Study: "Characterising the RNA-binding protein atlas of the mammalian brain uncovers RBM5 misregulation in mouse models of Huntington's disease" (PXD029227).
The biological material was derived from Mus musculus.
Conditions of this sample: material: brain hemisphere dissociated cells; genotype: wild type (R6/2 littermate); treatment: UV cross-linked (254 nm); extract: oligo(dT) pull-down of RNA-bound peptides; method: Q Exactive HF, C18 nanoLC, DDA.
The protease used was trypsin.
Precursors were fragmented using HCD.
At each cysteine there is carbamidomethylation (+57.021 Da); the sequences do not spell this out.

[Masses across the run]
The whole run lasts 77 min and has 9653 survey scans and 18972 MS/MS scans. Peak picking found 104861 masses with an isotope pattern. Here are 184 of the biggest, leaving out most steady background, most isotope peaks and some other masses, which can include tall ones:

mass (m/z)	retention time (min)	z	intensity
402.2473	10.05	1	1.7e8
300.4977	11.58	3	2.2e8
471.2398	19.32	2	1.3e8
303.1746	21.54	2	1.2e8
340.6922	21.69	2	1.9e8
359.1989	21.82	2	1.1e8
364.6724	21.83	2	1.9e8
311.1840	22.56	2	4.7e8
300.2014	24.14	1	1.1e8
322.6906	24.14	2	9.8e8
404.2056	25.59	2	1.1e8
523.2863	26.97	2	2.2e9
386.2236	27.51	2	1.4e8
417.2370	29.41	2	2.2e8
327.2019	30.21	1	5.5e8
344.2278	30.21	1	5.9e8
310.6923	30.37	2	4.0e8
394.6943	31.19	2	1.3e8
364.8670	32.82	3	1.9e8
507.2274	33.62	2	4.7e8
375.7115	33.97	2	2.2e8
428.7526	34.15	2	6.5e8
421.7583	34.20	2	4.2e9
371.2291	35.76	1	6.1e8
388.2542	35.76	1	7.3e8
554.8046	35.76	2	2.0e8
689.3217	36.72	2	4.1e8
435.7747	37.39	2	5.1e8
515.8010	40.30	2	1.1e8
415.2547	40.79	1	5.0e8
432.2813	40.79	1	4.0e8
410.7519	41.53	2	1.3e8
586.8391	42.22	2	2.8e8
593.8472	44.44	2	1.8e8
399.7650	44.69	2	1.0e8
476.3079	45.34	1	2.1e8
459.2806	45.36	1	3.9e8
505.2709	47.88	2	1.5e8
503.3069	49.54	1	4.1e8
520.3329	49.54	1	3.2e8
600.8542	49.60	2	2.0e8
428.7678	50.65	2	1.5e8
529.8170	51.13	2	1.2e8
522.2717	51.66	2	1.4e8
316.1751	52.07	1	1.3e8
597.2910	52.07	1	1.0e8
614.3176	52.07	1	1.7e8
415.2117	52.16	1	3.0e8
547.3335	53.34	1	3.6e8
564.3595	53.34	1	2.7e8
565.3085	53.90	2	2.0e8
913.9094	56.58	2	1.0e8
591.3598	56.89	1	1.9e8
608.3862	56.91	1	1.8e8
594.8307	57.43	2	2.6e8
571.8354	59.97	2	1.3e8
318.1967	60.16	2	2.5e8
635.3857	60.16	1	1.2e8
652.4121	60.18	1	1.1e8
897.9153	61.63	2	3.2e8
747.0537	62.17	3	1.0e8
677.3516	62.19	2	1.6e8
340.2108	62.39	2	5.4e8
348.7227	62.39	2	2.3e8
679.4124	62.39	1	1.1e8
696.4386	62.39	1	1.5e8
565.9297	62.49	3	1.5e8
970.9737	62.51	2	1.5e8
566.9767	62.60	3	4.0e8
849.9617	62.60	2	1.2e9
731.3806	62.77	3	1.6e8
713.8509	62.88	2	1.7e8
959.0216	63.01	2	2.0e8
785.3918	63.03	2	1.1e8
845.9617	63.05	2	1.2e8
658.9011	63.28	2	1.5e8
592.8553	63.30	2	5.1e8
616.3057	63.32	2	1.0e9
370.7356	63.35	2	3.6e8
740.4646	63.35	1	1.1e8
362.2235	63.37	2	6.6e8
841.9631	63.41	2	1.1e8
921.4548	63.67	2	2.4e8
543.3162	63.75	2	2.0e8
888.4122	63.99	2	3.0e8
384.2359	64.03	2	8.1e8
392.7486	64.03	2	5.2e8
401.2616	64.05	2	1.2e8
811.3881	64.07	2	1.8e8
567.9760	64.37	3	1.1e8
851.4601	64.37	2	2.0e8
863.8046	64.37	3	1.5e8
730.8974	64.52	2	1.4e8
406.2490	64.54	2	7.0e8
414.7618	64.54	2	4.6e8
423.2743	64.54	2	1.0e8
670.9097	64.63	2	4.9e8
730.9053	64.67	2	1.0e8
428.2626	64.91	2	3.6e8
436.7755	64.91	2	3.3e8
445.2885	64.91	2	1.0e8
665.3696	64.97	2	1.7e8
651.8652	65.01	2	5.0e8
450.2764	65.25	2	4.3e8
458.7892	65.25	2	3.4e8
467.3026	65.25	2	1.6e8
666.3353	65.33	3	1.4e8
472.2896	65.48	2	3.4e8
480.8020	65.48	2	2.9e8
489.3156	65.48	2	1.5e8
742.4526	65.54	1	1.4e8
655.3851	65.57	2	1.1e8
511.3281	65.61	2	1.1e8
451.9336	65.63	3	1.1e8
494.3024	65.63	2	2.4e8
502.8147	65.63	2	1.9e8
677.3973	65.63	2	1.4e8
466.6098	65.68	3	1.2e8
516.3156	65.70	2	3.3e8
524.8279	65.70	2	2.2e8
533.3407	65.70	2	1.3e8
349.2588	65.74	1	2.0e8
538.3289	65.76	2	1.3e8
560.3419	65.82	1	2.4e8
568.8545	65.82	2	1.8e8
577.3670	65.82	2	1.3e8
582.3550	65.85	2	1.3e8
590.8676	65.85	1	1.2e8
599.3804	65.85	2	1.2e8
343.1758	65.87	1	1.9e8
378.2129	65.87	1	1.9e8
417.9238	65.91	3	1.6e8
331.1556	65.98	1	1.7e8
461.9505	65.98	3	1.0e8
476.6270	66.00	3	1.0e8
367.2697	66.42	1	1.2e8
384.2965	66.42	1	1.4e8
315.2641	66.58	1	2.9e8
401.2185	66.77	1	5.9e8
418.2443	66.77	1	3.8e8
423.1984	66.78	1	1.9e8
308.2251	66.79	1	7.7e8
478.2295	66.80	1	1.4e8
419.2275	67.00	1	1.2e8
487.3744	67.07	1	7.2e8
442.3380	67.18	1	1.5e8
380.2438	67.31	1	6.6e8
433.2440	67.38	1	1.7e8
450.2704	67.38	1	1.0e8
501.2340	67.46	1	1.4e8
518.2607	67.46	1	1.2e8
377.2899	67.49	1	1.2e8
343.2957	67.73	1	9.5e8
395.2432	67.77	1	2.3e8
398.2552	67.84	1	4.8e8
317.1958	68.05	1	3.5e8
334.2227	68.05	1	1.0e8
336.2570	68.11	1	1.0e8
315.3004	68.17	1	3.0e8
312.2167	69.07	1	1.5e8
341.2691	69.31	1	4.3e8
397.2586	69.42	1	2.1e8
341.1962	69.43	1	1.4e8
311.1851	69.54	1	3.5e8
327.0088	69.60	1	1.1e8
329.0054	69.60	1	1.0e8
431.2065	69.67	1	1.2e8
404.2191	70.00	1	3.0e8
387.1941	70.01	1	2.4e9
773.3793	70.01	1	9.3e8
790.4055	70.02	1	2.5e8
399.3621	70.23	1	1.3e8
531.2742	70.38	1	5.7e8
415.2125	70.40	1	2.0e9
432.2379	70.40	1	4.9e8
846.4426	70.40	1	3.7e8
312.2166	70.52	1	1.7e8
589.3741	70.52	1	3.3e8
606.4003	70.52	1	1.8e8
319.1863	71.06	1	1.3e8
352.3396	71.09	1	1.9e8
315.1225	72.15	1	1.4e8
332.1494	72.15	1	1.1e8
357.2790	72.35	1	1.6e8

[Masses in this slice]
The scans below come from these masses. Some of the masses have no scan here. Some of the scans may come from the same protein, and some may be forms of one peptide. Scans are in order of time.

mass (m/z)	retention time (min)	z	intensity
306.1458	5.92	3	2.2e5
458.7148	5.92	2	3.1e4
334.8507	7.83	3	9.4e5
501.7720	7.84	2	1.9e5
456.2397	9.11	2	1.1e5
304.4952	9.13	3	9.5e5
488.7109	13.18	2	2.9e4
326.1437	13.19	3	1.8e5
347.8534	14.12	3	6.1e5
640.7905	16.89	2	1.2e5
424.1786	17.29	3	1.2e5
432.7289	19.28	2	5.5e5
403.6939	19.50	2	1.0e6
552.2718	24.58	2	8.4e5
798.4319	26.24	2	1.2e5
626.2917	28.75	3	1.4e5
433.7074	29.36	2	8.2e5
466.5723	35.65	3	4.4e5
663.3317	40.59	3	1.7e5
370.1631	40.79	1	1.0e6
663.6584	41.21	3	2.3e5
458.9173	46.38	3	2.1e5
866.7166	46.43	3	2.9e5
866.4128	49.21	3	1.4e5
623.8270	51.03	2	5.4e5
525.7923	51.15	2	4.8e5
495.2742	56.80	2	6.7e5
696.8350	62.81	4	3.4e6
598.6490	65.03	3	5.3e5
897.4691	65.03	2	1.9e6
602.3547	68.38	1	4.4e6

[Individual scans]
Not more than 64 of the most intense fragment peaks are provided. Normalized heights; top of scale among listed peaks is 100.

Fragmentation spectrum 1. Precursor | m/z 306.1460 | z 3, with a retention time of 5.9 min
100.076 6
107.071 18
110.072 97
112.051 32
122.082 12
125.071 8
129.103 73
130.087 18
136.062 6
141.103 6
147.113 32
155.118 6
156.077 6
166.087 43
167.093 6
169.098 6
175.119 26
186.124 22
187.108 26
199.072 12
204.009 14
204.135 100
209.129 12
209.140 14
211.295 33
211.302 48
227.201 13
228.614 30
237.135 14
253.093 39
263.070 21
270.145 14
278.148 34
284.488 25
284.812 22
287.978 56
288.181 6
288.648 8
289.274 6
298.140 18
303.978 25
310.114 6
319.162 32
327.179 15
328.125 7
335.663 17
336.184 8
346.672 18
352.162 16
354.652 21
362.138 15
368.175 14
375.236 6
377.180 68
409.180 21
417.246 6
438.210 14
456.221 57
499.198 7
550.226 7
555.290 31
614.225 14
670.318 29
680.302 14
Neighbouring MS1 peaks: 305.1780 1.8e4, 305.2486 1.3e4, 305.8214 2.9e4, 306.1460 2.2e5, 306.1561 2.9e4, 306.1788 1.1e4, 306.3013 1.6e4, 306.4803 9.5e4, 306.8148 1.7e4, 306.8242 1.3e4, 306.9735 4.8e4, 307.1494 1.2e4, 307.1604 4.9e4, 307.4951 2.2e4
Assigned peaks:
| m/z | ion |
|---|---|
| 110.072 | imm H |
| 129.103 | y1-H2O |
| 130.087 | y1-NH3 |
| 147.113 | y1 |
| 186.124 | y2-H2O |
| 187.108 | y2-NH3 |
| 204.135 | y2 |
| 228.614 | y4++ |
| 278.148 | y5++ |
| 284.812 | precursor-CH4SO+++ |
| 298.140 | b3-CH4SO |
| 310.114 | int(HDG) |
| 319.162 | y3 |
| 335.663 | y6++ |
| 352.162 | int(DVH) |
| 362.138 | b3 |
| 377.180 | y7-CH4SO++ |
| 409.180 | y7++ |
| 438.210 | y4-H2O |
| 456.221 | y4 |
| 499.198 | int(M[+15.9949]DVH) |
| 555.290 | y5 |
| 670.318 | y6 |
Proposed peptide: VM[+15.9949]DVHDGK
Confidence: 99%

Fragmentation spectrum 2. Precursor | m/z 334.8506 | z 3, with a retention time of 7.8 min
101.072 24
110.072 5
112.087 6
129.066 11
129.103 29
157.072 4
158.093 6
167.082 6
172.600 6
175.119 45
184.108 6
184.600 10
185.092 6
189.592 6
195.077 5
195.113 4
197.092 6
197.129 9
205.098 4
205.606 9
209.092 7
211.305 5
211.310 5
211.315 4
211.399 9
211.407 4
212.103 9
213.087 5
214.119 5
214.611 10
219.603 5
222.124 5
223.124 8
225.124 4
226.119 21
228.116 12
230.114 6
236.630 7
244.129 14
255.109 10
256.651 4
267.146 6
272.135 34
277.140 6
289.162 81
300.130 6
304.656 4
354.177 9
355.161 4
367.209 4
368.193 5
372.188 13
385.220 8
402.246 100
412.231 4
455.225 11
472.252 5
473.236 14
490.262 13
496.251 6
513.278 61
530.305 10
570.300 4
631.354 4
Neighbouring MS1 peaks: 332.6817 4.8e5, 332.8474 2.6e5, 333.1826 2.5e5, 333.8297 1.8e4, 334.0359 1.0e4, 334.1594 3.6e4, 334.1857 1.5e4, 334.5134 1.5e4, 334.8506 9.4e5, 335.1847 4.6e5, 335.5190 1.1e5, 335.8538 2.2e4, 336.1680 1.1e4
Assigned peaks:
| m/z | ion |
|---|---|
| 101.072 | imm Q |
| 112.087 | imm R-NH3 |
| 158.093 | y1-NH3 |
| 175.119 | y1 |
| 212.103 | int(QT-H2O) |
| 226.119 | b2-H2O |
| 228.116 | b4-H2O++ |
| 230.114 | int(QT) |
| 244.129 | b2 |
| 272.135 | y2-NH3 |
| 289.162 | y2 |
| 354.177 | b3-H2O |
| 355.161 | b3-NH3 |
| 372.188 | b3 |
| 385.220 | y3-NH3 |
| 402.246 | y3 |
| 455.225 | b4-H2O |
| 473.236 | b4 |
| 513.278 | y4-NH3 |
| 530.305 | y4 |
| 631.354 | y5 |
Proposed peptide: DKQTQLNR
Confidence: 99%

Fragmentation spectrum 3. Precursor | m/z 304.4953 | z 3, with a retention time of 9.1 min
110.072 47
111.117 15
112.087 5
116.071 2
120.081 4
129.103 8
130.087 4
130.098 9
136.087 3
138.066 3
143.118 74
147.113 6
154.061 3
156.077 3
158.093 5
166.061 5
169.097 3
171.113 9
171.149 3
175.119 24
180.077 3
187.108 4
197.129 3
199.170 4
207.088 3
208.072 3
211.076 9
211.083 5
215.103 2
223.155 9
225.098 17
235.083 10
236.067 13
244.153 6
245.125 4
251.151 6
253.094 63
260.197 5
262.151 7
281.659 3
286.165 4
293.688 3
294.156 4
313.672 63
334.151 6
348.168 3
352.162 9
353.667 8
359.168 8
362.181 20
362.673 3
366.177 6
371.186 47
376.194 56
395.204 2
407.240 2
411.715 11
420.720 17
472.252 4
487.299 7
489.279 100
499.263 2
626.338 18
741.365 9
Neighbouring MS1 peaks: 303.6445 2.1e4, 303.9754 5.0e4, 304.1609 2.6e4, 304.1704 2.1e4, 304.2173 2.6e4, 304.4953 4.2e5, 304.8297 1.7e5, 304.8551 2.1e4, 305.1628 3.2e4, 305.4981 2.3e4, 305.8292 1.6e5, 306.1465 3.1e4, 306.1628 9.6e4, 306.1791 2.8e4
Assigned peaks:
| m/z | ion |
|---|---|
| 110.072 | imm H |
| 112.087 | imm R-NH3 |
| 143.118 | a2 |
| 158.093 | y1-NH3 |
| 171.113 | b2 |
| 175.119 | y1 |
| 187.108 | int(VD-CO) |
| 215.103 | int(VD) |
| 223.155 | int(HI-CO) |
| 225.098 | int(DH-CO) |
| 245.125 | y2-NH3 |
| 251.151 | int(HI) |
| 253.094 | int(DH) |
| 262.151 | y2 |
| 313.672 | y5++ |
| 352.162 | int(VDH) |
| 359.168 | y3-NH3 |
| 362.181 | y6-H2O++ |
| 362.673 | y6-NH3++ |
| 366.177 | int(DHI) |
| 371.186 | y6++ |
| 376.194 | y3 |
| 411.715 | y7-H2O++ |
| 420.720 | y7++ |
| 472.252 | y4-NH3 |
| 489.279 | y4 |
| 626.338 | y5 |
| 741.365 | y6 |
Proposed peptide: AVDHINSR
Confidence: 99%

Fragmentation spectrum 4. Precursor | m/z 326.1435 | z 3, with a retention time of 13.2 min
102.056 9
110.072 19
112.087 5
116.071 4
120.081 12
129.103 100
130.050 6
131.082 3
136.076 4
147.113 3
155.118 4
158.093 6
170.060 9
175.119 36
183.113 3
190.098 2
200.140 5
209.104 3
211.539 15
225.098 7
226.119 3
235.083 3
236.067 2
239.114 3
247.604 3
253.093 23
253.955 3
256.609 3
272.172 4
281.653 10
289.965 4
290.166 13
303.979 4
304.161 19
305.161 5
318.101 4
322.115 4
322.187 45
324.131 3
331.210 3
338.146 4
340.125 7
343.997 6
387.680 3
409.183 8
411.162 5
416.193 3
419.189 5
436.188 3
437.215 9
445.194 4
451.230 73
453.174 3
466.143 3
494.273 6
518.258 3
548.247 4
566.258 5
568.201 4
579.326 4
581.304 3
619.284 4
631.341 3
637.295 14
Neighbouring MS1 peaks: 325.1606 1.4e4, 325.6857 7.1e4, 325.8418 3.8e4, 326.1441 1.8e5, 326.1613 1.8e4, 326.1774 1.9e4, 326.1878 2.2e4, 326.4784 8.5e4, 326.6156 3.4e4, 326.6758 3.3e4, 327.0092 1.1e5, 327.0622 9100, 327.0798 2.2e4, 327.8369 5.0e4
Assigned peaks:
| m/z | ion |
|---|---|
| 102.056 | imm E |
| 110.072 | imm H |
| 112.087 | imm R-NH3 |
| 120.081 | imm F |
| 158.093 | y1-NH3 |
| 175.119 | y1 |
| 305.161 | y2-NH3 |
| 322.115 | b3-H2O |
| 322.187 | y2 |
| 324.131 | int(DHA) |
| 338.146 | int(HAE) |
| 340.125 | b3 |
| 387.680 | y6++ |
| 411.162 | b4 |
| 436.188 | y7-H2O++ |
| 437.215 | y3 |
| 445.194 | y7++ |
| 453.174 | int(DHAE) |
| 548.247 | y4-H2O |
| 566.258 | y4 |
| 619.284 | y5-H2O |
| 637.295 | y5 |
Proposed peptide: SDHAEDFR
Confidence: 99%

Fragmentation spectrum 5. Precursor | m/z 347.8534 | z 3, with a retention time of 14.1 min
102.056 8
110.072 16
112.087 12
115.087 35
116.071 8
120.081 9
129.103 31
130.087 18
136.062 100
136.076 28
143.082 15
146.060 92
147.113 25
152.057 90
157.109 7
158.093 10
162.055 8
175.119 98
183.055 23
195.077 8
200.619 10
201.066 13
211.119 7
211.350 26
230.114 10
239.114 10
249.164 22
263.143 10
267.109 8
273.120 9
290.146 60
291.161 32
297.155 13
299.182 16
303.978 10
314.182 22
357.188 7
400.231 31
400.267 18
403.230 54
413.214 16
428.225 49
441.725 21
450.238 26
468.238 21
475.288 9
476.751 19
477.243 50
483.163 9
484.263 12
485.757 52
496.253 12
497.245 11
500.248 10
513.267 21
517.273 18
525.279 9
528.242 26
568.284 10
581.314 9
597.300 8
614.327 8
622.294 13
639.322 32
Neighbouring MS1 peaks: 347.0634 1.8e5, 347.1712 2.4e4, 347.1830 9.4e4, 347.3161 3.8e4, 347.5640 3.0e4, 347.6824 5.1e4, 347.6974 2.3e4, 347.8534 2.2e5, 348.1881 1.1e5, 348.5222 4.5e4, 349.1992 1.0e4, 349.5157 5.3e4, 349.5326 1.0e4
Assigned peaks:
| m/z | ion |
|---|---|
| 102.056 | imm E |
| 112.087 | imm R-NH3 |
| 115.087 | a2 |
| 143.082 | b2 |
| 157.109 | y1-H2O |
| 158.093 | y1-NH3 |
| 175.119 | y1 |
| 263.143 | b5++ |
| 273.120 | y2-NH3 |
| 290.146 | y2 |
| 299.182 | b3 |
| 357.188 | int(ARE) |
| 400.231 | a4 |
| 403.230 | y3 |
| 428.225 | b4 |
| 441.725 | y7-NH3++ |
| 450.238 | y7++ |
| 476.751 | y8-H2O++ |
| 477.243 | y8-NH3++ |
| 485.757 | y8++ |
| 497.245 | int(REPN) |
| 500.248 | y4-NH3 |
| 517.273 | y4 |
| 525.279 | b5 |
| 597.300 | y5-NH3 |
| 614.327 | y5 |
| 622.294 | b6-NH3 |
| 639.322 | b6 |
Proposed peptide: AAREPNIDR
Confidence: 99%

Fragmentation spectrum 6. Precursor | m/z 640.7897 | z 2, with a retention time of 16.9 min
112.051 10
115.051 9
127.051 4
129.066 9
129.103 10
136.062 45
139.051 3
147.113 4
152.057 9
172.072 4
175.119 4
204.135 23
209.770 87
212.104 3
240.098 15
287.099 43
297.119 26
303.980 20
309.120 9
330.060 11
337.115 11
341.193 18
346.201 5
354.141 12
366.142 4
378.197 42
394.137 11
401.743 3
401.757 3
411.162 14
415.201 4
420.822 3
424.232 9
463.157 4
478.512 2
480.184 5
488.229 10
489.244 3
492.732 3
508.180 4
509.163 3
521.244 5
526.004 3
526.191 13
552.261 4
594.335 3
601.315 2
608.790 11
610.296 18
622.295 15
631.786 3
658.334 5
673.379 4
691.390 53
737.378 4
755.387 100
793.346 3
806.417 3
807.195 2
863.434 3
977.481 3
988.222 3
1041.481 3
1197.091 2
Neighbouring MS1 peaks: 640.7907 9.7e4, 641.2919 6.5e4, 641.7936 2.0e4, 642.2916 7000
Assigned peaks:
| m/z | ion |
|---|---|
| 115.051 | int(GG) |
| 129.103 | y1-H2O |
| 147.113 | y1 |
| 172.072 | int(GGG) |
| 204.135 | y2 |
| 212.104 | a2 |
| 240.098 | b2 |
| 287.099 | int(GGGD) |
| 297.119 | b3 |
| 337.115 | b4-NH3 |
| 341.193 | y3 |
| 354.141 | b4 |
| 378.197 | y7++ |
| 394.137 | b5-NH3 |
| 411.162 | b5 |
| 415.201 | int(PGLM[+15.9949]) |
| 424.232 | y4-CH4SO |
| 488.229 | y4 |
| 489.244 | y11-CH4SO++ |
| 492.732 | y10++ |
| 508.180 | b6-H2O |
| 509.163 | b6-NH3 |
| 521.244 | y11++ |
| 526.191 | b6 |
| 552.261 | int(PGLM[+15.9949]H) |
| 594.335 | y6-CH4SO |
| 601.315 | y5 |
| 608.790 | precursor-CH4SO++ |
| 631.786 | precursor-H2O++ |
| 658.334 | y6 |
| 691.390 | y7-CH4SO |
| 755.387 | y7 |
| 793.346 | b9 |
| 806.417 | y8-CH4SO |
| 863.434 | y9-CH4SO |
| 977.481 | y11-CH4SO |
| 1041.481 | y11 |
Proposed peptide: [-17.0265]-QQGGGDPGLM[+15.9949]HGK
Confidence: 99%

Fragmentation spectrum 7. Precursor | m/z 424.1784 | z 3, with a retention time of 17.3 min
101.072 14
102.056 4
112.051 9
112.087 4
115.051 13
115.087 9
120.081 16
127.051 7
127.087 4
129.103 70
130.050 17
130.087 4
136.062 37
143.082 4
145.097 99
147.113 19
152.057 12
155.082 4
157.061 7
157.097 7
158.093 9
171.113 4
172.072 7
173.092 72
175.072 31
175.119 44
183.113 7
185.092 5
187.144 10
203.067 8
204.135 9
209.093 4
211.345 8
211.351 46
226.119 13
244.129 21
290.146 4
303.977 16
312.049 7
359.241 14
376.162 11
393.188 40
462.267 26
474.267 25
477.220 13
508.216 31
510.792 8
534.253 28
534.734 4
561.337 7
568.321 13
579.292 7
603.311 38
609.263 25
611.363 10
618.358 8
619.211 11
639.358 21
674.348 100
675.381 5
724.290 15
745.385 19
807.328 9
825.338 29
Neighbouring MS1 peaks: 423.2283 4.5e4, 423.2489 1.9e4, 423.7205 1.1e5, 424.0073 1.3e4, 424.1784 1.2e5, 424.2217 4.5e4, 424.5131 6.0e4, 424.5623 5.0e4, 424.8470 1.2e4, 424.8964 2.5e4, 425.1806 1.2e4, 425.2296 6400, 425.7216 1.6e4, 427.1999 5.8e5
Assigned peaks:
| m/z | ion |
|---|---|
| 112.087 | imm R-NH3 |
| 158.093 | y1-NH3 |
| 175.072 | a2 |
| 175.119 | y1 |
| 203.067 | b2 |
| 376.162 | y2-NH3 |
| 393.188 | y2 |
| 477.220 | y7++ |
| 508.216 | y3 |
| 534.734 | y8++ |
| 609.263 | y4 |
| 724.290 | y5 |
| 807.328 | y6-H2O |
| 825.338 | y6 |
Proposed peptide: DSDKTDTDW[+31.9898]R
Confidence: 90%

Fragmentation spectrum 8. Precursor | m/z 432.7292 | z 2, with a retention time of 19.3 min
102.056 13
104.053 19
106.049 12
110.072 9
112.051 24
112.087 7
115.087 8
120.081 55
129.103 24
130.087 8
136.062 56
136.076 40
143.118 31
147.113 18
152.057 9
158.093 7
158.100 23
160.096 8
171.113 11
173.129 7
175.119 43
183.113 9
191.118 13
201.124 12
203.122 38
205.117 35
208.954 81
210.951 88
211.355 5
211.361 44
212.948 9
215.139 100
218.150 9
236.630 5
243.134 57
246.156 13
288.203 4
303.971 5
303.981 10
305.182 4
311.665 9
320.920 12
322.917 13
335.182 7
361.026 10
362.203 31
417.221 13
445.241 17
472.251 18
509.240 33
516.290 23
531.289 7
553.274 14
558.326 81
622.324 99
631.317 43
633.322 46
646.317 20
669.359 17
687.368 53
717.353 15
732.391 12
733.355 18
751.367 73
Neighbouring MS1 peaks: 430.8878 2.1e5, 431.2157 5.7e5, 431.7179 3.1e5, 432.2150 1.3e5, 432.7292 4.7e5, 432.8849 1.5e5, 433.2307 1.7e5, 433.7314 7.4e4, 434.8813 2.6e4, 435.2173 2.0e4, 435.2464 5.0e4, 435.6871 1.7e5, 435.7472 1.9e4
Assigned peaks:
| m/z | ion |
|---|---|
| 102.056 | imm E |
| 104.053 | imm M |
| 129.103 | y1-H2O |
| 130.087 | y1-NH3 |
| 147.113 | y1 |
| 201.124 | y2-NH3 |
| 215.139 | a2 |
| 218.150 | y2 |
| 243.134 | b2 |
| 305.182 | y3 |
| 311.665 | y6++ |
| 362.203 | y4 |
| 445.241 | y5-CH4SO |
| 509.240 | y5 |
| 558.326 | y6-CH4SO |
| 622.324 | y6 |
| 687.368 | y7-CH4SO |
| 733.355 | y7-H2O |
| 751.367 | y7 |
Proposed peptide: IEIM[+15.9949]GSAK
Confidence: 99%

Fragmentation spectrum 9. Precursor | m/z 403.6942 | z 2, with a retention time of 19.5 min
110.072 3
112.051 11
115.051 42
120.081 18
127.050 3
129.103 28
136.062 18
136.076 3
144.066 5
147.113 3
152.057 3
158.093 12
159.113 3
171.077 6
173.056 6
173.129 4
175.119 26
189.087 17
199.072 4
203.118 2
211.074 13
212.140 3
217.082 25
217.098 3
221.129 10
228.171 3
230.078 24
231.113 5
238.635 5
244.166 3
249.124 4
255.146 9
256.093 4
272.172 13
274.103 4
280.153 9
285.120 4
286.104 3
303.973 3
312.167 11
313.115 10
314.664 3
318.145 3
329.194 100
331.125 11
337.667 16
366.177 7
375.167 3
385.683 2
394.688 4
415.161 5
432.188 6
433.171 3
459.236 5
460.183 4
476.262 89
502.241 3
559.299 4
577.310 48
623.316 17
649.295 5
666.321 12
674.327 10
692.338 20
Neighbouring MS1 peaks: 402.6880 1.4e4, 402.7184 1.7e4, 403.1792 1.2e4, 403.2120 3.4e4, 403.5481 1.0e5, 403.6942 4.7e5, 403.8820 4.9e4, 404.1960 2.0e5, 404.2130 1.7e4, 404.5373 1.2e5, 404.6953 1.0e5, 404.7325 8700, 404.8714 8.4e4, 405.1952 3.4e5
Assigned peaks:
| m/z | ion |
|---|---|
| 115.051 | b2 |
| 120.081 | imm F |
| 158.093 | y1-NH3 |
| 173.056 | int(GD) |
| 175.119 | y1 |
| 189.087 | int(DT-CO) |
| 199.072 | int(DT-H2O) |
| 217.082 | int(DT) |
| 221.129 | int(TF-CO) |
| 230.078 | b3 |
| 231.113 | int(TF-H2O) |
| 238.635 | y4++ |
| 249.124 | int(TF) |
| 255.146 | y2-NH3 |
| 256.093 | int(GDT-H2O) |
| 272.172 | y2 |
| 274.103 | int(GDT) |
| 280.153 | y5-H2O++ |
| 312.167 | y3-NH3 |
| 313.115 | b4-H2O |
| 329.194 | y3 |
| 331.125 | b4 |
| 337.667 | y6-H2O++ |
| 366.177 | y7-H2O++ |
| 394.688 | precursor-H2O++ |
| 459.236 | y4-NH3 |
| 460.183 | b5-H2O |
| 476.262 | y4 |
| 559.299 | y5-H2O |
| 577.310 | y5 |
| 674.327 | y6-H2O |
| 692.338 | y6 |
Proposed peptide: GGDTFGPR
Confidence: 99%

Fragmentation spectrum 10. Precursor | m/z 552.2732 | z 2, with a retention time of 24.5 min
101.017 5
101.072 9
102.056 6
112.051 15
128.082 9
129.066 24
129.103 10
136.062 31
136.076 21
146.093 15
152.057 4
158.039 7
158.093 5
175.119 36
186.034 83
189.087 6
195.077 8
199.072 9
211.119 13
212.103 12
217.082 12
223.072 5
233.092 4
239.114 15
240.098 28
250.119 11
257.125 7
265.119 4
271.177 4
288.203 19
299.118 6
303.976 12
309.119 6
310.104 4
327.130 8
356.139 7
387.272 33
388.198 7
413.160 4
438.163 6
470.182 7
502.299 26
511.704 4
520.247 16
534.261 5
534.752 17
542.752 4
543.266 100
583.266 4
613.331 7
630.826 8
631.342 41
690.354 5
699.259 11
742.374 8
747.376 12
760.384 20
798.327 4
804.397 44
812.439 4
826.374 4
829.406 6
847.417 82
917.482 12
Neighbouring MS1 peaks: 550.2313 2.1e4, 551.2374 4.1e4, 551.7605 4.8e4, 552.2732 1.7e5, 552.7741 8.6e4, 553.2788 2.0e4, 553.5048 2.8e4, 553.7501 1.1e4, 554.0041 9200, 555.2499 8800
Assigned peaks:
| m/z | ion |
|---|---|
| 101.072 | a1 |
| 102.056 | imm E |
| 158.093 | y1-NH3 |
| 175.119 | y1 |
| 189.087 | int(SE-CO) |
| 199.072 | int(SE-H2O) |
| 217.082 | int(SE) |
| 239.114 | b2-H2O |
| 240.098 | b2-NH3 |
| 257.125 | b2 |
| 271.177 | y2-NH3 |
| 288.203 | y2 |
| 327.130 | b3-NH3 |
| 387.272 | y3 |
| 502.299 | y4 |
| 543.266 | precursor-H2O++ |
| 613.331 | y5-H2O |
| 631.342 | y5 |
| 699.259 | b6-H2O |
| 742.374 | y6-H2O |
| 760.384 | y6 |
| 798.327 | b7-H2O |
| 829.406 | y7-H2O |
| 847.417 | y7 |
Proposed peptide: QQSEEDVLR
Confidence: 99%

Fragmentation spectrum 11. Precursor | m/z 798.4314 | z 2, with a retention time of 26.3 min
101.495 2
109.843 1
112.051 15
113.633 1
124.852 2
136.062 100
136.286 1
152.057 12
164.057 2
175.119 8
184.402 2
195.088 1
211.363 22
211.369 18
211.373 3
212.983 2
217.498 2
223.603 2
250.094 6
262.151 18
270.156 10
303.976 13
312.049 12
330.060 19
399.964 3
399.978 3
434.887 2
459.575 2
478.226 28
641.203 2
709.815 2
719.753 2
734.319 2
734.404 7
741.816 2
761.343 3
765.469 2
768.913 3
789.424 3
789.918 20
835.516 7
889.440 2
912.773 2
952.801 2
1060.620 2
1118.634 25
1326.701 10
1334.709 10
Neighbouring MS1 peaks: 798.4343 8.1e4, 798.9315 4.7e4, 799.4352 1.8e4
Assigned peaks:
| m/z | ion |
|---|---|
| 175.119 | y1 |
| 262.151 | y2 |
| 270.156 | b2 |
| 478.226 | y4 |
| 761.343 | y7 |
| 789.424 | precursor-H2O++ |
| 789.918 | precursor-NH3++ |
| 835.516 | b7 |
| 889.440 | y8 |
| 1118.634 | b10 |
| 1326.701 | y12 |
| 1334.709 | b12 |
Proposed peptide: [+42.0106]-ARPIQVKPADSESR
Confidence: 90%

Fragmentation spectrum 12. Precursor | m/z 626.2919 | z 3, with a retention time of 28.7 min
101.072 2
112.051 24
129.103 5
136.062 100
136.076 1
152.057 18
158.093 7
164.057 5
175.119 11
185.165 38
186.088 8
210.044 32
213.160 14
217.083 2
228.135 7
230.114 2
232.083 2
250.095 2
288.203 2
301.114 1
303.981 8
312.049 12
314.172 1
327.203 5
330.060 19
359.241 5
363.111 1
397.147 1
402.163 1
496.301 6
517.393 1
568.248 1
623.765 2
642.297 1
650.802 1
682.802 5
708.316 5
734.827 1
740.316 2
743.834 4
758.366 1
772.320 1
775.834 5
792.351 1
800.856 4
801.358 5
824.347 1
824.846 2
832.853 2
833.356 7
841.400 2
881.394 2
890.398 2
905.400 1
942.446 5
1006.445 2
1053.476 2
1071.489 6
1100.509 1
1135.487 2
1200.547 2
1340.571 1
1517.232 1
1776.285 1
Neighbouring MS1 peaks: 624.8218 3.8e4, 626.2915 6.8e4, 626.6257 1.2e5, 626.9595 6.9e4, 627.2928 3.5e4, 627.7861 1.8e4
Assigned peaks:
| m/z | ion |
|---|---|
| 101.072 | imm Q |
| 158.093 | y1-NH3 |
| 175.119 | y1 |
| 185.165 | a2 |
| 213.160 | b2 |
| 288.203 | y2 |
| 301.114 | int(NAD) |
| 327.203 | b3 |
| 359.241 | y3 |
| 402.163 | int(NADT) |
| 496.301 | y4 |
| 568.248 | y9++ |
| 623.765 | y10-NH3++ |
| 650.802 | y11-CH4SO++ |
| 682.802 | y11++ |
| 708.316 | y12-CH4SO++ |
| 740.316 | y12++ |
| 743.834 | y13-CH4SO++ |
| 758.366 | y6 |
| 775.834 | y13++ |
| 800.856 | y14-CH4SO++ |
| 801.358 | y14-CH4SO++ 13C |
| 824.347 | y14-NH3++ |
| 824.846 | y14-NH3++ 13C |
| 832.853 | y14++ |
| 841.400 | y7-CH4SO |
| 905.400 | y7 |
| 942.446 | y8-CH4SO |
| 1006.445 | y8 |
| 1071.489 | y9-CH4SO |
| 1135.487 | y9 |
Proposed peptide: VLNADTQETM[+15.9949]M[+15.9949]DHALR
Confidence: 99%

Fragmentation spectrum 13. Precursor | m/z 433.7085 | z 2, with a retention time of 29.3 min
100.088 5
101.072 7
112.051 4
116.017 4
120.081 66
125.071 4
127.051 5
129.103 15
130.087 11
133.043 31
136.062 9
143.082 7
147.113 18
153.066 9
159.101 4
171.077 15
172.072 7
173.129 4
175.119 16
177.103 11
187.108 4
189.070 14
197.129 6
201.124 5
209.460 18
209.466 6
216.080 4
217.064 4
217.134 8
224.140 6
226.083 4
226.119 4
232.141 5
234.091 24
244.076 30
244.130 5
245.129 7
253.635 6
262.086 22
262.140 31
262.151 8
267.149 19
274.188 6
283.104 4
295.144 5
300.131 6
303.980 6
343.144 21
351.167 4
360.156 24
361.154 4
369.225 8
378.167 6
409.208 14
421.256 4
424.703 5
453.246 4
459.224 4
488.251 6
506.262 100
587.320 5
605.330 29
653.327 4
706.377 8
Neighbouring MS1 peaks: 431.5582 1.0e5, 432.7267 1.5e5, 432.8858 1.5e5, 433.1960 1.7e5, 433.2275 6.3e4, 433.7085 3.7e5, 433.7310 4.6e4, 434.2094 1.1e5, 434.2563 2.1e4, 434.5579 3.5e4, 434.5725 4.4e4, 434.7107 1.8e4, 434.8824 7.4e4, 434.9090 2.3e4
Assigned peaks:
| m/z | ion |
|---|---|
| 120.081 | imm F |
| 129.103 | y1-H2O |
| 130.087 | y1-NH3 |
| 133.043 | a1 |
| 147.113 | y1 |
| 173.129 | int(TV-CO) |
| 197.129 | int(VP) |
| 201.124 | int(TV) |
| 217.134 | int(PF-CO) |
| 234.091 | a2 |
| 244.076 | b2-H2O |
| 244.130 | y2-H2O |
| 245.129 | int(PF) |
| 253.635 | y4++ |
| 262.086 | b2 |
| 262.140 | y2 |
| 343.144 | b3-H2O |
| 360.156 | int(PFD) |
| 361.154 | b3 |
| 409.208 | y3 |
| 424.703 | precursor-H2O++ |
| 459.224 | int(VPFD) |
| 488.251 | y4-H2O |
| 506.262 | y4 |
| 587.320 | y5-H2O |
| 605.330 | y5 |
| 706.377 | y6 |
Proposed peptide: CTVPFDK
Confidence: 99%

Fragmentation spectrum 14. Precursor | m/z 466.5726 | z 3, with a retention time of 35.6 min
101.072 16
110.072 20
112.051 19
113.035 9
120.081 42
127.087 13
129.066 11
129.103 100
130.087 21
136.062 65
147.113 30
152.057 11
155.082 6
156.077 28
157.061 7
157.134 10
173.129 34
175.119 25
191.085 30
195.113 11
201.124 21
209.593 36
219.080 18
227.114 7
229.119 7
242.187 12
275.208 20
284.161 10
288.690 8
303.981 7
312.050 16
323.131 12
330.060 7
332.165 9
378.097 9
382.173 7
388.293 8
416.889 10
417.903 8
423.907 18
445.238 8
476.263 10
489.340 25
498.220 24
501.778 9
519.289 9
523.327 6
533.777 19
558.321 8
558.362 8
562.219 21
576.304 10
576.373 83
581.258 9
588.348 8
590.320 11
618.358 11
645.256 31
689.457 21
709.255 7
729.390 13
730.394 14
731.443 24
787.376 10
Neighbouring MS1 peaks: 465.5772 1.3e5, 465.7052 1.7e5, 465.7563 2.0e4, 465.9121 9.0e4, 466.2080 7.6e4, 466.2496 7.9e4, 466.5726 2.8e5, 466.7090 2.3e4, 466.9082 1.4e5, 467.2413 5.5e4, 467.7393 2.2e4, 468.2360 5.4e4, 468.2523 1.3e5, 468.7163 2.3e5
Assigned peaks:
| m/z | ion |
|---|---|
| 129.103 | y1-H2O |
| 130.087 | y1-NH3 |
| 147.113 | y1 |
| 155.082 | b2-CH4SO |
| 191.085 | a2 |
| 219.080 | b2 |
| 275.208 | y2 |
| 288.690 | y5++ |
| 332.165 | b3 |
| 378.097 | int(DDM[+15.9949]) |
| 388.293 | y3 |
| 445.238 | precursor-CH4SO+++ |
| 476.263 | y8++ |
| 489.340 | y4 |
| 498.220 | b5-CH4SO |
| 501.778 | y9-CH4SO++ |
| 533.777 | y9++ |
| 558.321 | y10-CH4SO++ |
| 558.362 | y5-H2O |
| 562.219 | b5 |
| 576.373 | y5 |
| 590.320 | y10++ |
| 645.256 | b6-CH4SO |
| 689.457 | y6 |
| 709.255 | b6 |
Proposed peptide: M[+15.9949]ALDDM[+15.9949]ISTLKK
Confidence: 99%

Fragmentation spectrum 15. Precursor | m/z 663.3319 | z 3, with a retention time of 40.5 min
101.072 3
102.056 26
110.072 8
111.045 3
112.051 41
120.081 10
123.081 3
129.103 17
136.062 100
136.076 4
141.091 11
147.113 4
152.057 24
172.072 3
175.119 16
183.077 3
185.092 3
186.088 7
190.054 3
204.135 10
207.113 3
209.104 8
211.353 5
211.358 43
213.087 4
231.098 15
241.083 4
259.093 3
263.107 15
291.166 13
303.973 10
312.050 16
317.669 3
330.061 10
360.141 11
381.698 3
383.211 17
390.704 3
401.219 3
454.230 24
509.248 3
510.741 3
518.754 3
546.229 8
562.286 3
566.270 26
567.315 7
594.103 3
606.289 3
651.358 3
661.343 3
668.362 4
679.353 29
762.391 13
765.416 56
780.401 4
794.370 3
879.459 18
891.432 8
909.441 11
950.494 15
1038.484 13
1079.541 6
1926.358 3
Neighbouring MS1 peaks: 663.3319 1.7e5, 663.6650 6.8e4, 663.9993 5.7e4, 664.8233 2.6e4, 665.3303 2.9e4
Assigned peaks:
| m/z | ion |
|---|---|
| 102.056 | imm E |
| 110.072 | imm H |
| 129.103 | y1-H2O |
| 136.076 | imm Y |
| 147.113 | y1 |
| 172.072 | int(NG) |
| 186.088 | int(AN) |
| 204.135 | y2 |
| 209.104 | b2 |
| 213.087 | int(TE-H2O) |
| 231.098 | int(TE) |
| 241.083 | int(EE-H2O) |
| 259.093 | int(EE) |
| 291.166 | y3 |
| 360.141 | int(TEE) |
| 381.698 | b8-H2O++ |
| 383.211 | y7++ |
| 390.704 | b8++ |
| 454.230 | y4 |
| 509.248 | b5 |
| 510.741 | b10-H2O++ |
| 562.286 | int(PTIYS) |
| 566.270 | b6 |
| 567.315 | y5 |
| 651.358 | a7 |
| 661.343 | b7-H2O |
| 668.362 | y6 |
| 679.353 | b7 |
| 762.391 | b8-H2O |
| 765.416 | y7 |
| 780.401 | b8 |
| 879.459 | y8 |
| 891.432 | b9-H2O |
| 909.441 | b9 |
| 950.494 | y9 |
| 1038.484 | b10 |
| 1079.541 | y10 |
Proposed peptide: AHSVNGITEEANPTIYSGK
Confidence: 99%

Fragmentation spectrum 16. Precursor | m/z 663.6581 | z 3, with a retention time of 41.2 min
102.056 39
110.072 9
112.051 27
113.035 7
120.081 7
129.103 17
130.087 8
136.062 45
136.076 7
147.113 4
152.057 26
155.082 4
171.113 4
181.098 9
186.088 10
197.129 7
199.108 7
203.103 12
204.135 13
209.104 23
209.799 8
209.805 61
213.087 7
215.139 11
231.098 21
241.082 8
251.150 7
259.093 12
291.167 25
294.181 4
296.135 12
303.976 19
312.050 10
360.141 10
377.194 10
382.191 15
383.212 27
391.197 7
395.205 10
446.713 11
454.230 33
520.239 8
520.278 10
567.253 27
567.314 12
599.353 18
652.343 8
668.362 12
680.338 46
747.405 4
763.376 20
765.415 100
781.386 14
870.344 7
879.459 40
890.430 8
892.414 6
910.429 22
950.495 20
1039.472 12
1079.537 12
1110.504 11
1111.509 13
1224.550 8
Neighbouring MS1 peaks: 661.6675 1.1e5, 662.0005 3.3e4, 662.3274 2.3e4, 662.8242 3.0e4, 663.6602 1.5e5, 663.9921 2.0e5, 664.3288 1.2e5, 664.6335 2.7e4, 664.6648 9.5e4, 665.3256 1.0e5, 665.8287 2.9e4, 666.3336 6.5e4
Against scan 15, this peptide measures about 0.98 Da heavier. Shared peaks include scan 15's y4, y5, y6, y7, y7++, y8, y9 and y10. Moved by the same mass, divided by the ion's charge: scan 15's b6 to 567.253, b7 to 680.338, b8 to 781.386, b8++ to 391.197, b9 to 910.429.
Assigned peaks:
| m/z | ion |
|---|---|
| 102.056 | imm E |
| 110.072 | imm H |
| 129.103 | y1-H2O |
| 130.087 | y1-NH3 |
| 136.076 | imm Y |
| 147.113 | y1 |
| 171.113 | int(GI) |
| 181.098 | int(PT-H2O) |
| 186.088 | int(AN) |
| 197.129 | int(IT-H2O) |
| 199.108 | int(PT) |
| 203.103 | int(TE-CO) |
| 204.135 | y2 |
| 209.104 | b2 |
| 213.087 | int(TE-H2O) |
| 215.139 | int(IT) |
| 231.098 | int(TE) |
| 241.082 | int(EE-H2O) |
| 259.093 | int(EE) |
| 291.167 | y3 |
| 296.135 | b3 |
| 360.141 | int(TEE) |
| 377.194 | b4-H2O |
| 382.191 | b8-H2O++ |
| 383.212 | y7++ |
| 391.197 | b8++ |
| 395.205 | b4 |
| 446.713 | b9-H2O++ |
| 454.230 | y4 |
| 520.239 | b10++ |
| 567.253 | b6 |
| 567.314 | y5 |
| 652.343 | a7 |
| 668.362 | y6 |
| 680.338 | b7 |
| 747.405 | y7-H2O |
| 763.376 | b8-H2O |
| 765.415 | y7 |
| 781.386 | b8 |
| 879.459 | y8 |
| 892.414 | b9-H2O |
| 910.429 | b9 |
| 950.495 | y9 |
| 1039.472 | b10 |
| 1079.537 | y10 |
| 1110.504 | b11 |
| 1111.509 | b11 13C |
| 1224.550 | b12 |
Proposed peptide: AHSVN[+0.9840]GITEEANPTIYSGK
Confidence: 95%

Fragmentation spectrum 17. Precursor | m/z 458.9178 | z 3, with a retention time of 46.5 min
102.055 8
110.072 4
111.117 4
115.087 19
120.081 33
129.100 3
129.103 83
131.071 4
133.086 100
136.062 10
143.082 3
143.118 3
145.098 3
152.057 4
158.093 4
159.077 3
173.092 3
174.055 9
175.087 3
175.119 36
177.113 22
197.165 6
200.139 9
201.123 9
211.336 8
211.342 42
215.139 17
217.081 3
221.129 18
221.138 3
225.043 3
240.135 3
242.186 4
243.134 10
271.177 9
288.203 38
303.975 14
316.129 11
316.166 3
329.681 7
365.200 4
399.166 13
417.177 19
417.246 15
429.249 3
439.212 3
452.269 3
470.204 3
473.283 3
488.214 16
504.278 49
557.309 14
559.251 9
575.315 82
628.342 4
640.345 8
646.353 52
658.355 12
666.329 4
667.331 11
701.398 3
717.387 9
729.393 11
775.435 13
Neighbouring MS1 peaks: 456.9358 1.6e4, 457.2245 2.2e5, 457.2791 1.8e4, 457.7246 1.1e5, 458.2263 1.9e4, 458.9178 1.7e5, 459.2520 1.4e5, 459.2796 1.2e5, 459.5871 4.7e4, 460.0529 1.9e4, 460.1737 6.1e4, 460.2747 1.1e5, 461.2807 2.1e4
Assigned peaks:
| m/z | ion |
|---|---|
| 102.055 | imm E |
| 158.093 | y1-NH3 |
| 175.119 | y1 |
| 242.186 | b2 |
| 271.177 | y2-NH3 |
| 288.203 | y2 |
| 329.681 | b5++ |
| 365.200 | b6++ |
| 399.166 | int(PW[+31.9898]T-H2O) |
| 417.177 | int(PW[+31.9898]T) |
| 417.246 | y3 |
| 488.214 | int(PW[+31.9898]TA) |
| 504.278 | y4 |
| 557.309 | b4 |
| 559.251 | int(PW[+31.9898]TAA) |
| 575.315 | y5 |
| 628.342 | y6-H2O |
| 640.345 | b5-H2O |
| 646.353 | y6 |
| 658.355 | b5 |
| 701.398 | a6 |
| 717.387 | y7 |
| 729.393 | b6 |
Proposed peptide: KIPW[+31.9898]TAAASELR
Confidence: 85%
Other possibilities: other [15%]

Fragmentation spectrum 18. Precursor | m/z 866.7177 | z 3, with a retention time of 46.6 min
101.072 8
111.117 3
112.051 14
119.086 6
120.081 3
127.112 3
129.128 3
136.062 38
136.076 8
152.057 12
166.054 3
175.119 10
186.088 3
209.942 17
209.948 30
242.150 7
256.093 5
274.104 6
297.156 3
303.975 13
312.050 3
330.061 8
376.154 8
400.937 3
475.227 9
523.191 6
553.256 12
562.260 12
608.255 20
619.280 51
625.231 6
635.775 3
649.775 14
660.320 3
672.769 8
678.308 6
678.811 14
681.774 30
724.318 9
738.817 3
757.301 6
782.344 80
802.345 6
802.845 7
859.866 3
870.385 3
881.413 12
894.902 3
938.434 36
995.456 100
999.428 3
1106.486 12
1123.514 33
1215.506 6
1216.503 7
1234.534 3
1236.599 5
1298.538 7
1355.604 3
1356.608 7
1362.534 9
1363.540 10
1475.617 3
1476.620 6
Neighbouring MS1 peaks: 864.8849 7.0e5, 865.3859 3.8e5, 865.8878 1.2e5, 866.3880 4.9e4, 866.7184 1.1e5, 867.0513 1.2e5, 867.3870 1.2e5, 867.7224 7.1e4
Assigned peaks:
| m/z | ion |
|---|---|
| 101.072 | imm Q |
| 136.076 | imm Y |
| 175.119 | y1 |
| 186.088 | int(QG) |
| 242.150 | int(IQ) |
| 376.154 | int(DM[+15.9949]I) |
| 475.227 | y5 |
| 523.191 | b4 |
| 553.256 | y12-H2O++ |
| 562.260 | y6 |
| 608.255 | b10++ |
| 619.280 | y7 |
| 672.769 | b11-H2O++ |
| 681.774 | b11++ |
| 757.301 | b6 |
| 782.344 | y8 |
| 802.345 | b13++ |
| 802.845 | b13++ 13C |
| 870.385 | b7 |
| 881.413 | y9 |
| 938.434 | y10 |
| 995.456 | y11 |
| 999.428 | b8 |
| 1106.486 | y12-NH3 |
| 1123.514 | y12 |
| 1215.506 | b10 |
| 1216.503 | b10 13C |
| 1236.599 | y13 |
| 1298.538 | b11-CH4SO |
| 1362.534 | b11 |
| 1363.540 | b11 13C |
| 1475.617 | b12 |
Proposed peptide: LDMM[+31.9898]PHLETDM[+15.9949]IQGGVYGSGGGER
Confidence: 55%
Other possibilities: LDM[+31.9898]MPHLETDM[+15.9949]IQGGVYGSGGGER [30%]
Same sequence; the site is what is uncertain.

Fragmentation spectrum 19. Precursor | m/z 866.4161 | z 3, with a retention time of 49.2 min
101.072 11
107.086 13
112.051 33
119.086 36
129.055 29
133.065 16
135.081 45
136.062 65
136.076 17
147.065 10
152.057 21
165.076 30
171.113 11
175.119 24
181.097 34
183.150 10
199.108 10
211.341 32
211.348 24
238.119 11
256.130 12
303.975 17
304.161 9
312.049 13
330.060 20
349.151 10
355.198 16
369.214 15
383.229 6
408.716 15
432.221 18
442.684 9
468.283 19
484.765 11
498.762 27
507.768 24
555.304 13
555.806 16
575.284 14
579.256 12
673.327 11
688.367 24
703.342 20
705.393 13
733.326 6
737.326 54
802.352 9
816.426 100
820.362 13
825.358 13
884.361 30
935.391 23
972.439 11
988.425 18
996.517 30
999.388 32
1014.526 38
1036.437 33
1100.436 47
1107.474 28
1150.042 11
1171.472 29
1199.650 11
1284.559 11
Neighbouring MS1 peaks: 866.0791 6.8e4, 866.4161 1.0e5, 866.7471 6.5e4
Assigned peaks:
| m/z | ion |
|---|---|
| 101.072 | imm Q |
| 136.076 | imm Y |
| 183.150 | a2 |
| 369.214 | b4 |
| 468.283 | b5 |
| 688.367 | b7 |
| 816.426 | b8 |
| 996.517 | b10-H2O |
| 1014.526 | b10 |
Proposed peptide: IPSAVGYQPTLATDM[+15.9949]GTMQERITT
Confidence: 20%
Other possibilities: IPSAVGYQPTLATDMGTM[+15.9949]QERITT [20%]; other [60%]
Same sequence; the site is what is uncertain.

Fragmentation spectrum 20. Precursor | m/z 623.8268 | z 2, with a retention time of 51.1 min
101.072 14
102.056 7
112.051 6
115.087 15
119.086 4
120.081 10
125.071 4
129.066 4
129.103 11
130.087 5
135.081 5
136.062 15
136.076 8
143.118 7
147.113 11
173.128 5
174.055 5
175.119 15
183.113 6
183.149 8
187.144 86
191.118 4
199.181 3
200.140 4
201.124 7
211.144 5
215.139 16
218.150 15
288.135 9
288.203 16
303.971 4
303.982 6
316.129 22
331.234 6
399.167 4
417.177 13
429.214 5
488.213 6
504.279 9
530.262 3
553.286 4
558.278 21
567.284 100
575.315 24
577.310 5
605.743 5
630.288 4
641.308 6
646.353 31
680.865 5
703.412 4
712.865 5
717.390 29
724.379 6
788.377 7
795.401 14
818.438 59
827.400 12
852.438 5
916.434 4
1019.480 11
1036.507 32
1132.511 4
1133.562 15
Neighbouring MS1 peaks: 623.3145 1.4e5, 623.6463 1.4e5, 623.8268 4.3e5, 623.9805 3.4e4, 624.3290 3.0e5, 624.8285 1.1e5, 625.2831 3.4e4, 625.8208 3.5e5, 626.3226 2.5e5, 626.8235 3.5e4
Compared with scan 17, the neutral mass is about 128.09 Da lighter. Recurring here: that scan's y1, y2, y4, y5, y6 and y7. Shifted by that mass: that scan's b4 to 429.214 (b3 here), b5 to 530.262 (b4 here).
Assigned peaks:
| m/z | ion |
|---|---|
| 102.056 | imm E |
| 175.119 | y1 |
| 183.149 | a2 |
| 211.144 | b2 |
| 288.135 | int(PW[+31.9898]-CO) |
| 288.203 | y2 |
| 316.129 | int(PW[+31.9898]) |
| 399.167 | int(PW[+31.9898]T-H2O) |
| 417.177 | int(PW[+31.9898]T) |
| 429.214 | b3 |
| 488.213 | int(PW[+31.9898]TA) |
| 504.279 | y4 |
| 530.262 | b4 |
| 567.284 | y10++ |
| 575.315 | y5 |
| 630.288 | int(PW[+31.9898]TAAA) |
| 646.353 | y6 |
| 717.390 | y7 |
| 818.438 | y8 |
| 1019.480 | y9-NH3 |
| 1036.507 | y9 |
| 1133.562 | y10 |
Proposed peptide: IPW[+31.9898]TAAASELR
Confidence: 90%

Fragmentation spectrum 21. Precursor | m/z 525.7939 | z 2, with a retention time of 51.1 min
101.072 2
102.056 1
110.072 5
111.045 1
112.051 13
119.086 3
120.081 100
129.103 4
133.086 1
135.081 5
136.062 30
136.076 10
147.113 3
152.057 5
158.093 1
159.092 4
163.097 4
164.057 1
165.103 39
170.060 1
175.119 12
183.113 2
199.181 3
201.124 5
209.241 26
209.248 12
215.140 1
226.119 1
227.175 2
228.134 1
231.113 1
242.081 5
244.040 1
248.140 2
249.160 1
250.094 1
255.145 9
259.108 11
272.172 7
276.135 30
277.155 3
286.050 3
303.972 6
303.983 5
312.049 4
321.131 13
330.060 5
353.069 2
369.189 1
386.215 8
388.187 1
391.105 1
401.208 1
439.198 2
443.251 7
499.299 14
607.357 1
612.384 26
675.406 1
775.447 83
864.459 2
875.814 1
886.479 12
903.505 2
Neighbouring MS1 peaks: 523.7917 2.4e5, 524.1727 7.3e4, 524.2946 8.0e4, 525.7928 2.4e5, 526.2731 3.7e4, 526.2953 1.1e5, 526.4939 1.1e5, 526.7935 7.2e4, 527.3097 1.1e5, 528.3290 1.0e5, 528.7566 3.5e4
Assigned peaks:
| m/z | ion |
|---|---|
| 101.072 | imm Q |
| 120.081 | imm F |
| 136.076 | imm Y |
| 158.093 | y1-NH3 |
| 175.119 | y1 |
| 199.181 | int(LL-CO) |
| 227.175 | int(LL) |
| 228.134 | int(LN) |
| 248.140 | a2 |
| 249.160 | int(YL-CO) |
| 255.145 | y2-NH3 |
| 259.108 | b2-NH3 |
| 272.172 | y2 |
| 276.135 | b2 |
| 277.155 | int(YL) |
| 369.189 | y3-NH3 |
| 386.215 | y3 |
| 439.198 | b3 |
| 499.299 | y4 |
| 612.384 | y5 |
| 775.447 | y6 |
| 886.479 | y7-NH3 |
| 903.505 | y7 |
Proposed peptide: FQYLLNPR
Confidence: 95%

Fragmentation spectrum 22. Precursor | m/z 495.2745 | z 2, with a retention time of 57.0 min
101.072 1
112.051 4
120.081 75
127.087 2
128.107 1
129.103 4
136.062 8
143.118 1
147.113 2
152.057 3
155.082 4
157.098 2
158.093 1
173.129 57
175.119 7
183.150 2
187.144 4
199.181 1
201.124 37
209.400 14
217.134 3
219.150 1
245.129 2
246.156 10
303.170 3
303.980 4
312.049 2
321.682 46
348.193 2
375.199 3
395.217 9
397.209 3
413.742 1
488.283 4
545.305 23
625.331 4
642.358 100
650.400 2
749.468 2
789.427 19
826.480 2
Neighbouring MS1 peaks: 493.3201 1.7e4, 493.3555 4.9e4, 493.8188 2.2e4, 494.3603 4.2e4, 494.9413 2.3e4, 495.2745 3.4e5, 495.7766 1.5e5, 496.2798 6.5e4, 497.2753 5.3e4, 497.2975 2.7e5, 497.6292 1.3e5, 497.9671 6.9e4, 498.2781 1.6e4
Assigned peaks:
| m/z | ion |
|---|---|
| 120.081 | imm F |
| 127.087 | int(PG-CO) |
| 155.082 | int(PG) |
| 158.093 | y1-NH3 |
| 173.129 | a2 |
| 175.119 | y1 |
| 201.124 | b2 |
| 217.134 | int(FP-CO) |
| 245.129 | int(FP) |
| 246.156 | y2 |
| 321.682 | y6++ |
| 348.193 | b3 |
| 375.199 | y3 |
| 395.217 | y7++ |
| 397.209 | int(PGLE) |
| 488.283 | y4 |
| 545.305 | y5 |
| 625.331 | y6-NH3 |
| 642.358 | y6 |
| 789.427 | y7 |
Proposed peptide: SLFPGLEAR
Confidence: 99%

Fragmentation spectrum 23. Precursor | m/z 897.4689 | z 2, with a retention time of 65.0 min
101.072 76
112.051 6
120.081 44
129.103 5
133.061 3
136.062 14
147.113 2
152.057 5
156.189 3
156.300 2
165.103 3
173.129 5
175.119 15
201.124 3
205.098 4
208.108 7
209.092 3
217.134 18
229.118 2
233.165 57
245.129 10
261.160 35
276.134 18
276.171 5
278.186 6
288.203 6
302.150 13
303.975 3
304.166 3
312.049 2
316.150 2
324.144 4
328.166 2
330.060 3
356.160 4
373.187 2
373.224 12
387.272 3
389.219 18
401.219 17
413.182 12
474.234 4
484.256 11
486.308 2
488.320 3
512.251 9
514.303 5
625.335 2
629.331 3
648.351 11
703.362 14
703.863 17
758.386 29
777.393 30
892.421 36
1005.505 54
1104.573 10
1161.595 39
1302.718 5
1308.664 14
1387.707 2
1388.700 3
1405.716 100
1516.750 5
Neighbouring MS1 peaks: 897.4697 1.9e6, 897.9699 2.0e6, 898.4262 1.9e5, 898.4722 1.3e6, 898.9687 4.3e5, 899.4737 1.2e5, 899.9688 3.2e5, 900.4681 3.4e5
Assigned peaks:
| m/z | ion |
|---|---|
| 101.072 | imm Q |
| 120.081 | imm F |
| 173.129 | int(TV-CO) |
| 175.119 | y1 |
| 201.124 | int(TV) |
| 205.098 | int(FG) |
| 217.134 | int(PF-CO) |
| 229.118 | int(ID) |
| 233.165 | a2 |
| 245.129 | int(PF) |
| 261.160 | b2 |
| 276.134 | int(FQ) |
| 288.203 | y2 |
| 302.150 | int(PFG) |
| 304.166 | int(FGV) |
| 373.187 | int(FQP) |
| 387.272 | y3 |
| 389.219 | b3 |
| 401.219 | int(PFGV) |
| 488.320 | y4 |
| 514.303 | int(PFGVI) |
| 629.331 | int(PFGVID) |
| 648.351 | y5 |
| 703.362 | y12++ |
| 703.863 | y12++ 13C |
| 758.386 | y13-H2O++ |
| 777.393 | y6 |
| 892.421 | y7 |
| 1005.505 | y8 |
| 1104.573 | y9 |
| 1161.595 | y10 |
| 1308.664 | y11 |
| 1387.707 | y12-H2O |
| 1388.700 | y12-NH3 |
| 1405.716 | y12 |
| 1516.750 | y13-NH3 |
Proposed peptide: LFQPFGVIDECTVLR
Confidence: 99%

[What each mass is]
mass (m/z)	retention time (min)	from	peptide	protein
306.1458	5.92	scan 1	VM[+15.9949]DVHDGK	KRT14 of Homo sapiens (or a close relative), a contaminant
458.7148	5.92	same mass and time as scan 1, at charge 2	VM[+15.9949]DVHDGK	KRT14 of Homo sapiens (or a close relative), a contaminant
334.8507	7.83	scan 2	DKQTQLNR	Rbm10
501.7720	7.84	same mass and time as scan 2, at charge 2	DKQTQLNR	Rbm10
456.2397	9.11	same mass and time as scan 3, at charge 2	AVDHINSR	Eno2
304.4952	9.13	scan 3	AVDHINSR	Eno2
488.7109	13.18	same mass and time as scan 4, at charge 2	SDHAEDFR	Prdx2
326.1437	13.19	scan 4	SDHAEDFR	Prdx2
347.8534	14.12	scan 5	AAREPNIDR	Eif4b
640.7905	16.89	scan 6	[-17.0265]-QQGGGDPGLM[+15.9949]HGK	Rdh14
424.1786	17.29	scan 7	DSDKTDTDW[+31.9898]R	Eif4b
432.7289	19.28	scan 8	IEIM[+15.9949]GSAK	Ryr2
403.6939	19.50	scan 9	GGDTFGPR	Akap8l
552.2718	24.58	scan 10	QQSEEDVLR	Celf5
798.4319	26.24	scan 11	[+42.0106]-ARPIQVKPADSESR	Celf5
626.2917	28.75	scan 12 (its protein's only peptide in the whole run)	VLNADTQETM[+15.9949]M[+15.9949]DHALR	Apba2 (rests on one peptide)
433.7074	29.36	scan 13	CTVPFDK	Slirp
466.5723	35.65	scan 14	M[+15.9949]ALDDM[+15.9949]ISTLKK	Cct3
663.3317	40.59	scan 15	AHSVNGITEEANPTIYSGK	Csde1
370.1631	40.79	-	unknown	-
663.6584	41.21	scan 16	AHSVN[+0.9840]GITEEANPTIYSGK	Csde1
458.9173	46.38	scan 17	KIPW[+31.9898]TAAASELR	Slirp
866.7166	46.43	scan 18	LDMM[+31.9898]PHLETDM[+15.9949]IQGGVYGSGGGER (site uncertain)	Akap8l
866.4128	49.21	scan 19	IPSAVGYQPTLATDM[+15.9949]GTMQERITT (only a guess)	Atp5f1b, if the peptide is right
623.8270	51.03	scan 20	IPW[+31.9898]TAAASELR	Slirp
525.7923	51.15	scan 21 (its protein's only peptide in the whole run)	FQYLLNPR	Dgkb (or a close relative) (rests on one peptide)
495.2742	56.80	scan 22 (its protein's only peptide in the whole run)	SLFPGLEAR	Sacs (rests on one peptide)
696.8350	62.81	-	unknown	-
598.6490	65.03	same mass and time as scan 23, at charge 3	LFQPFGVIDECTVLR	Celf5
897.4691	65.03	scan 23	LFQPFGVIDECTVLR	Celf5
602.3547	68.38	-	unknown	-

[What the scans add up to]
- Scans 5 and 7: 2 peptides of Eukaryotic translation initiation factor 4B (Eif4b, Q8BGD9). These scans cover residues 79-87 and 191-200 of its 611 residues.
- Scans 9 and 18: 2 peptides of A-kinase anchor protein 8-like (Akap8l, Q9R0L7). These scans cover residues 99-122 and 173-180 of its 642 residues.
- Scans 10, 11 and 23: 3 peptides of CUGBP, Elav-like family member 5 (Celf5, D3Z4T1). These scans cover residues 78-91 and 106-129 of its 395 residues.
- Scans 13, 17 and 20: 3 peptides of SRA stem-loop-interacting RNA-binding protein, mitochondrial (Slirp, Q9D8T7). These scans cover residues 25-36 and 48-54 of its 112 residues.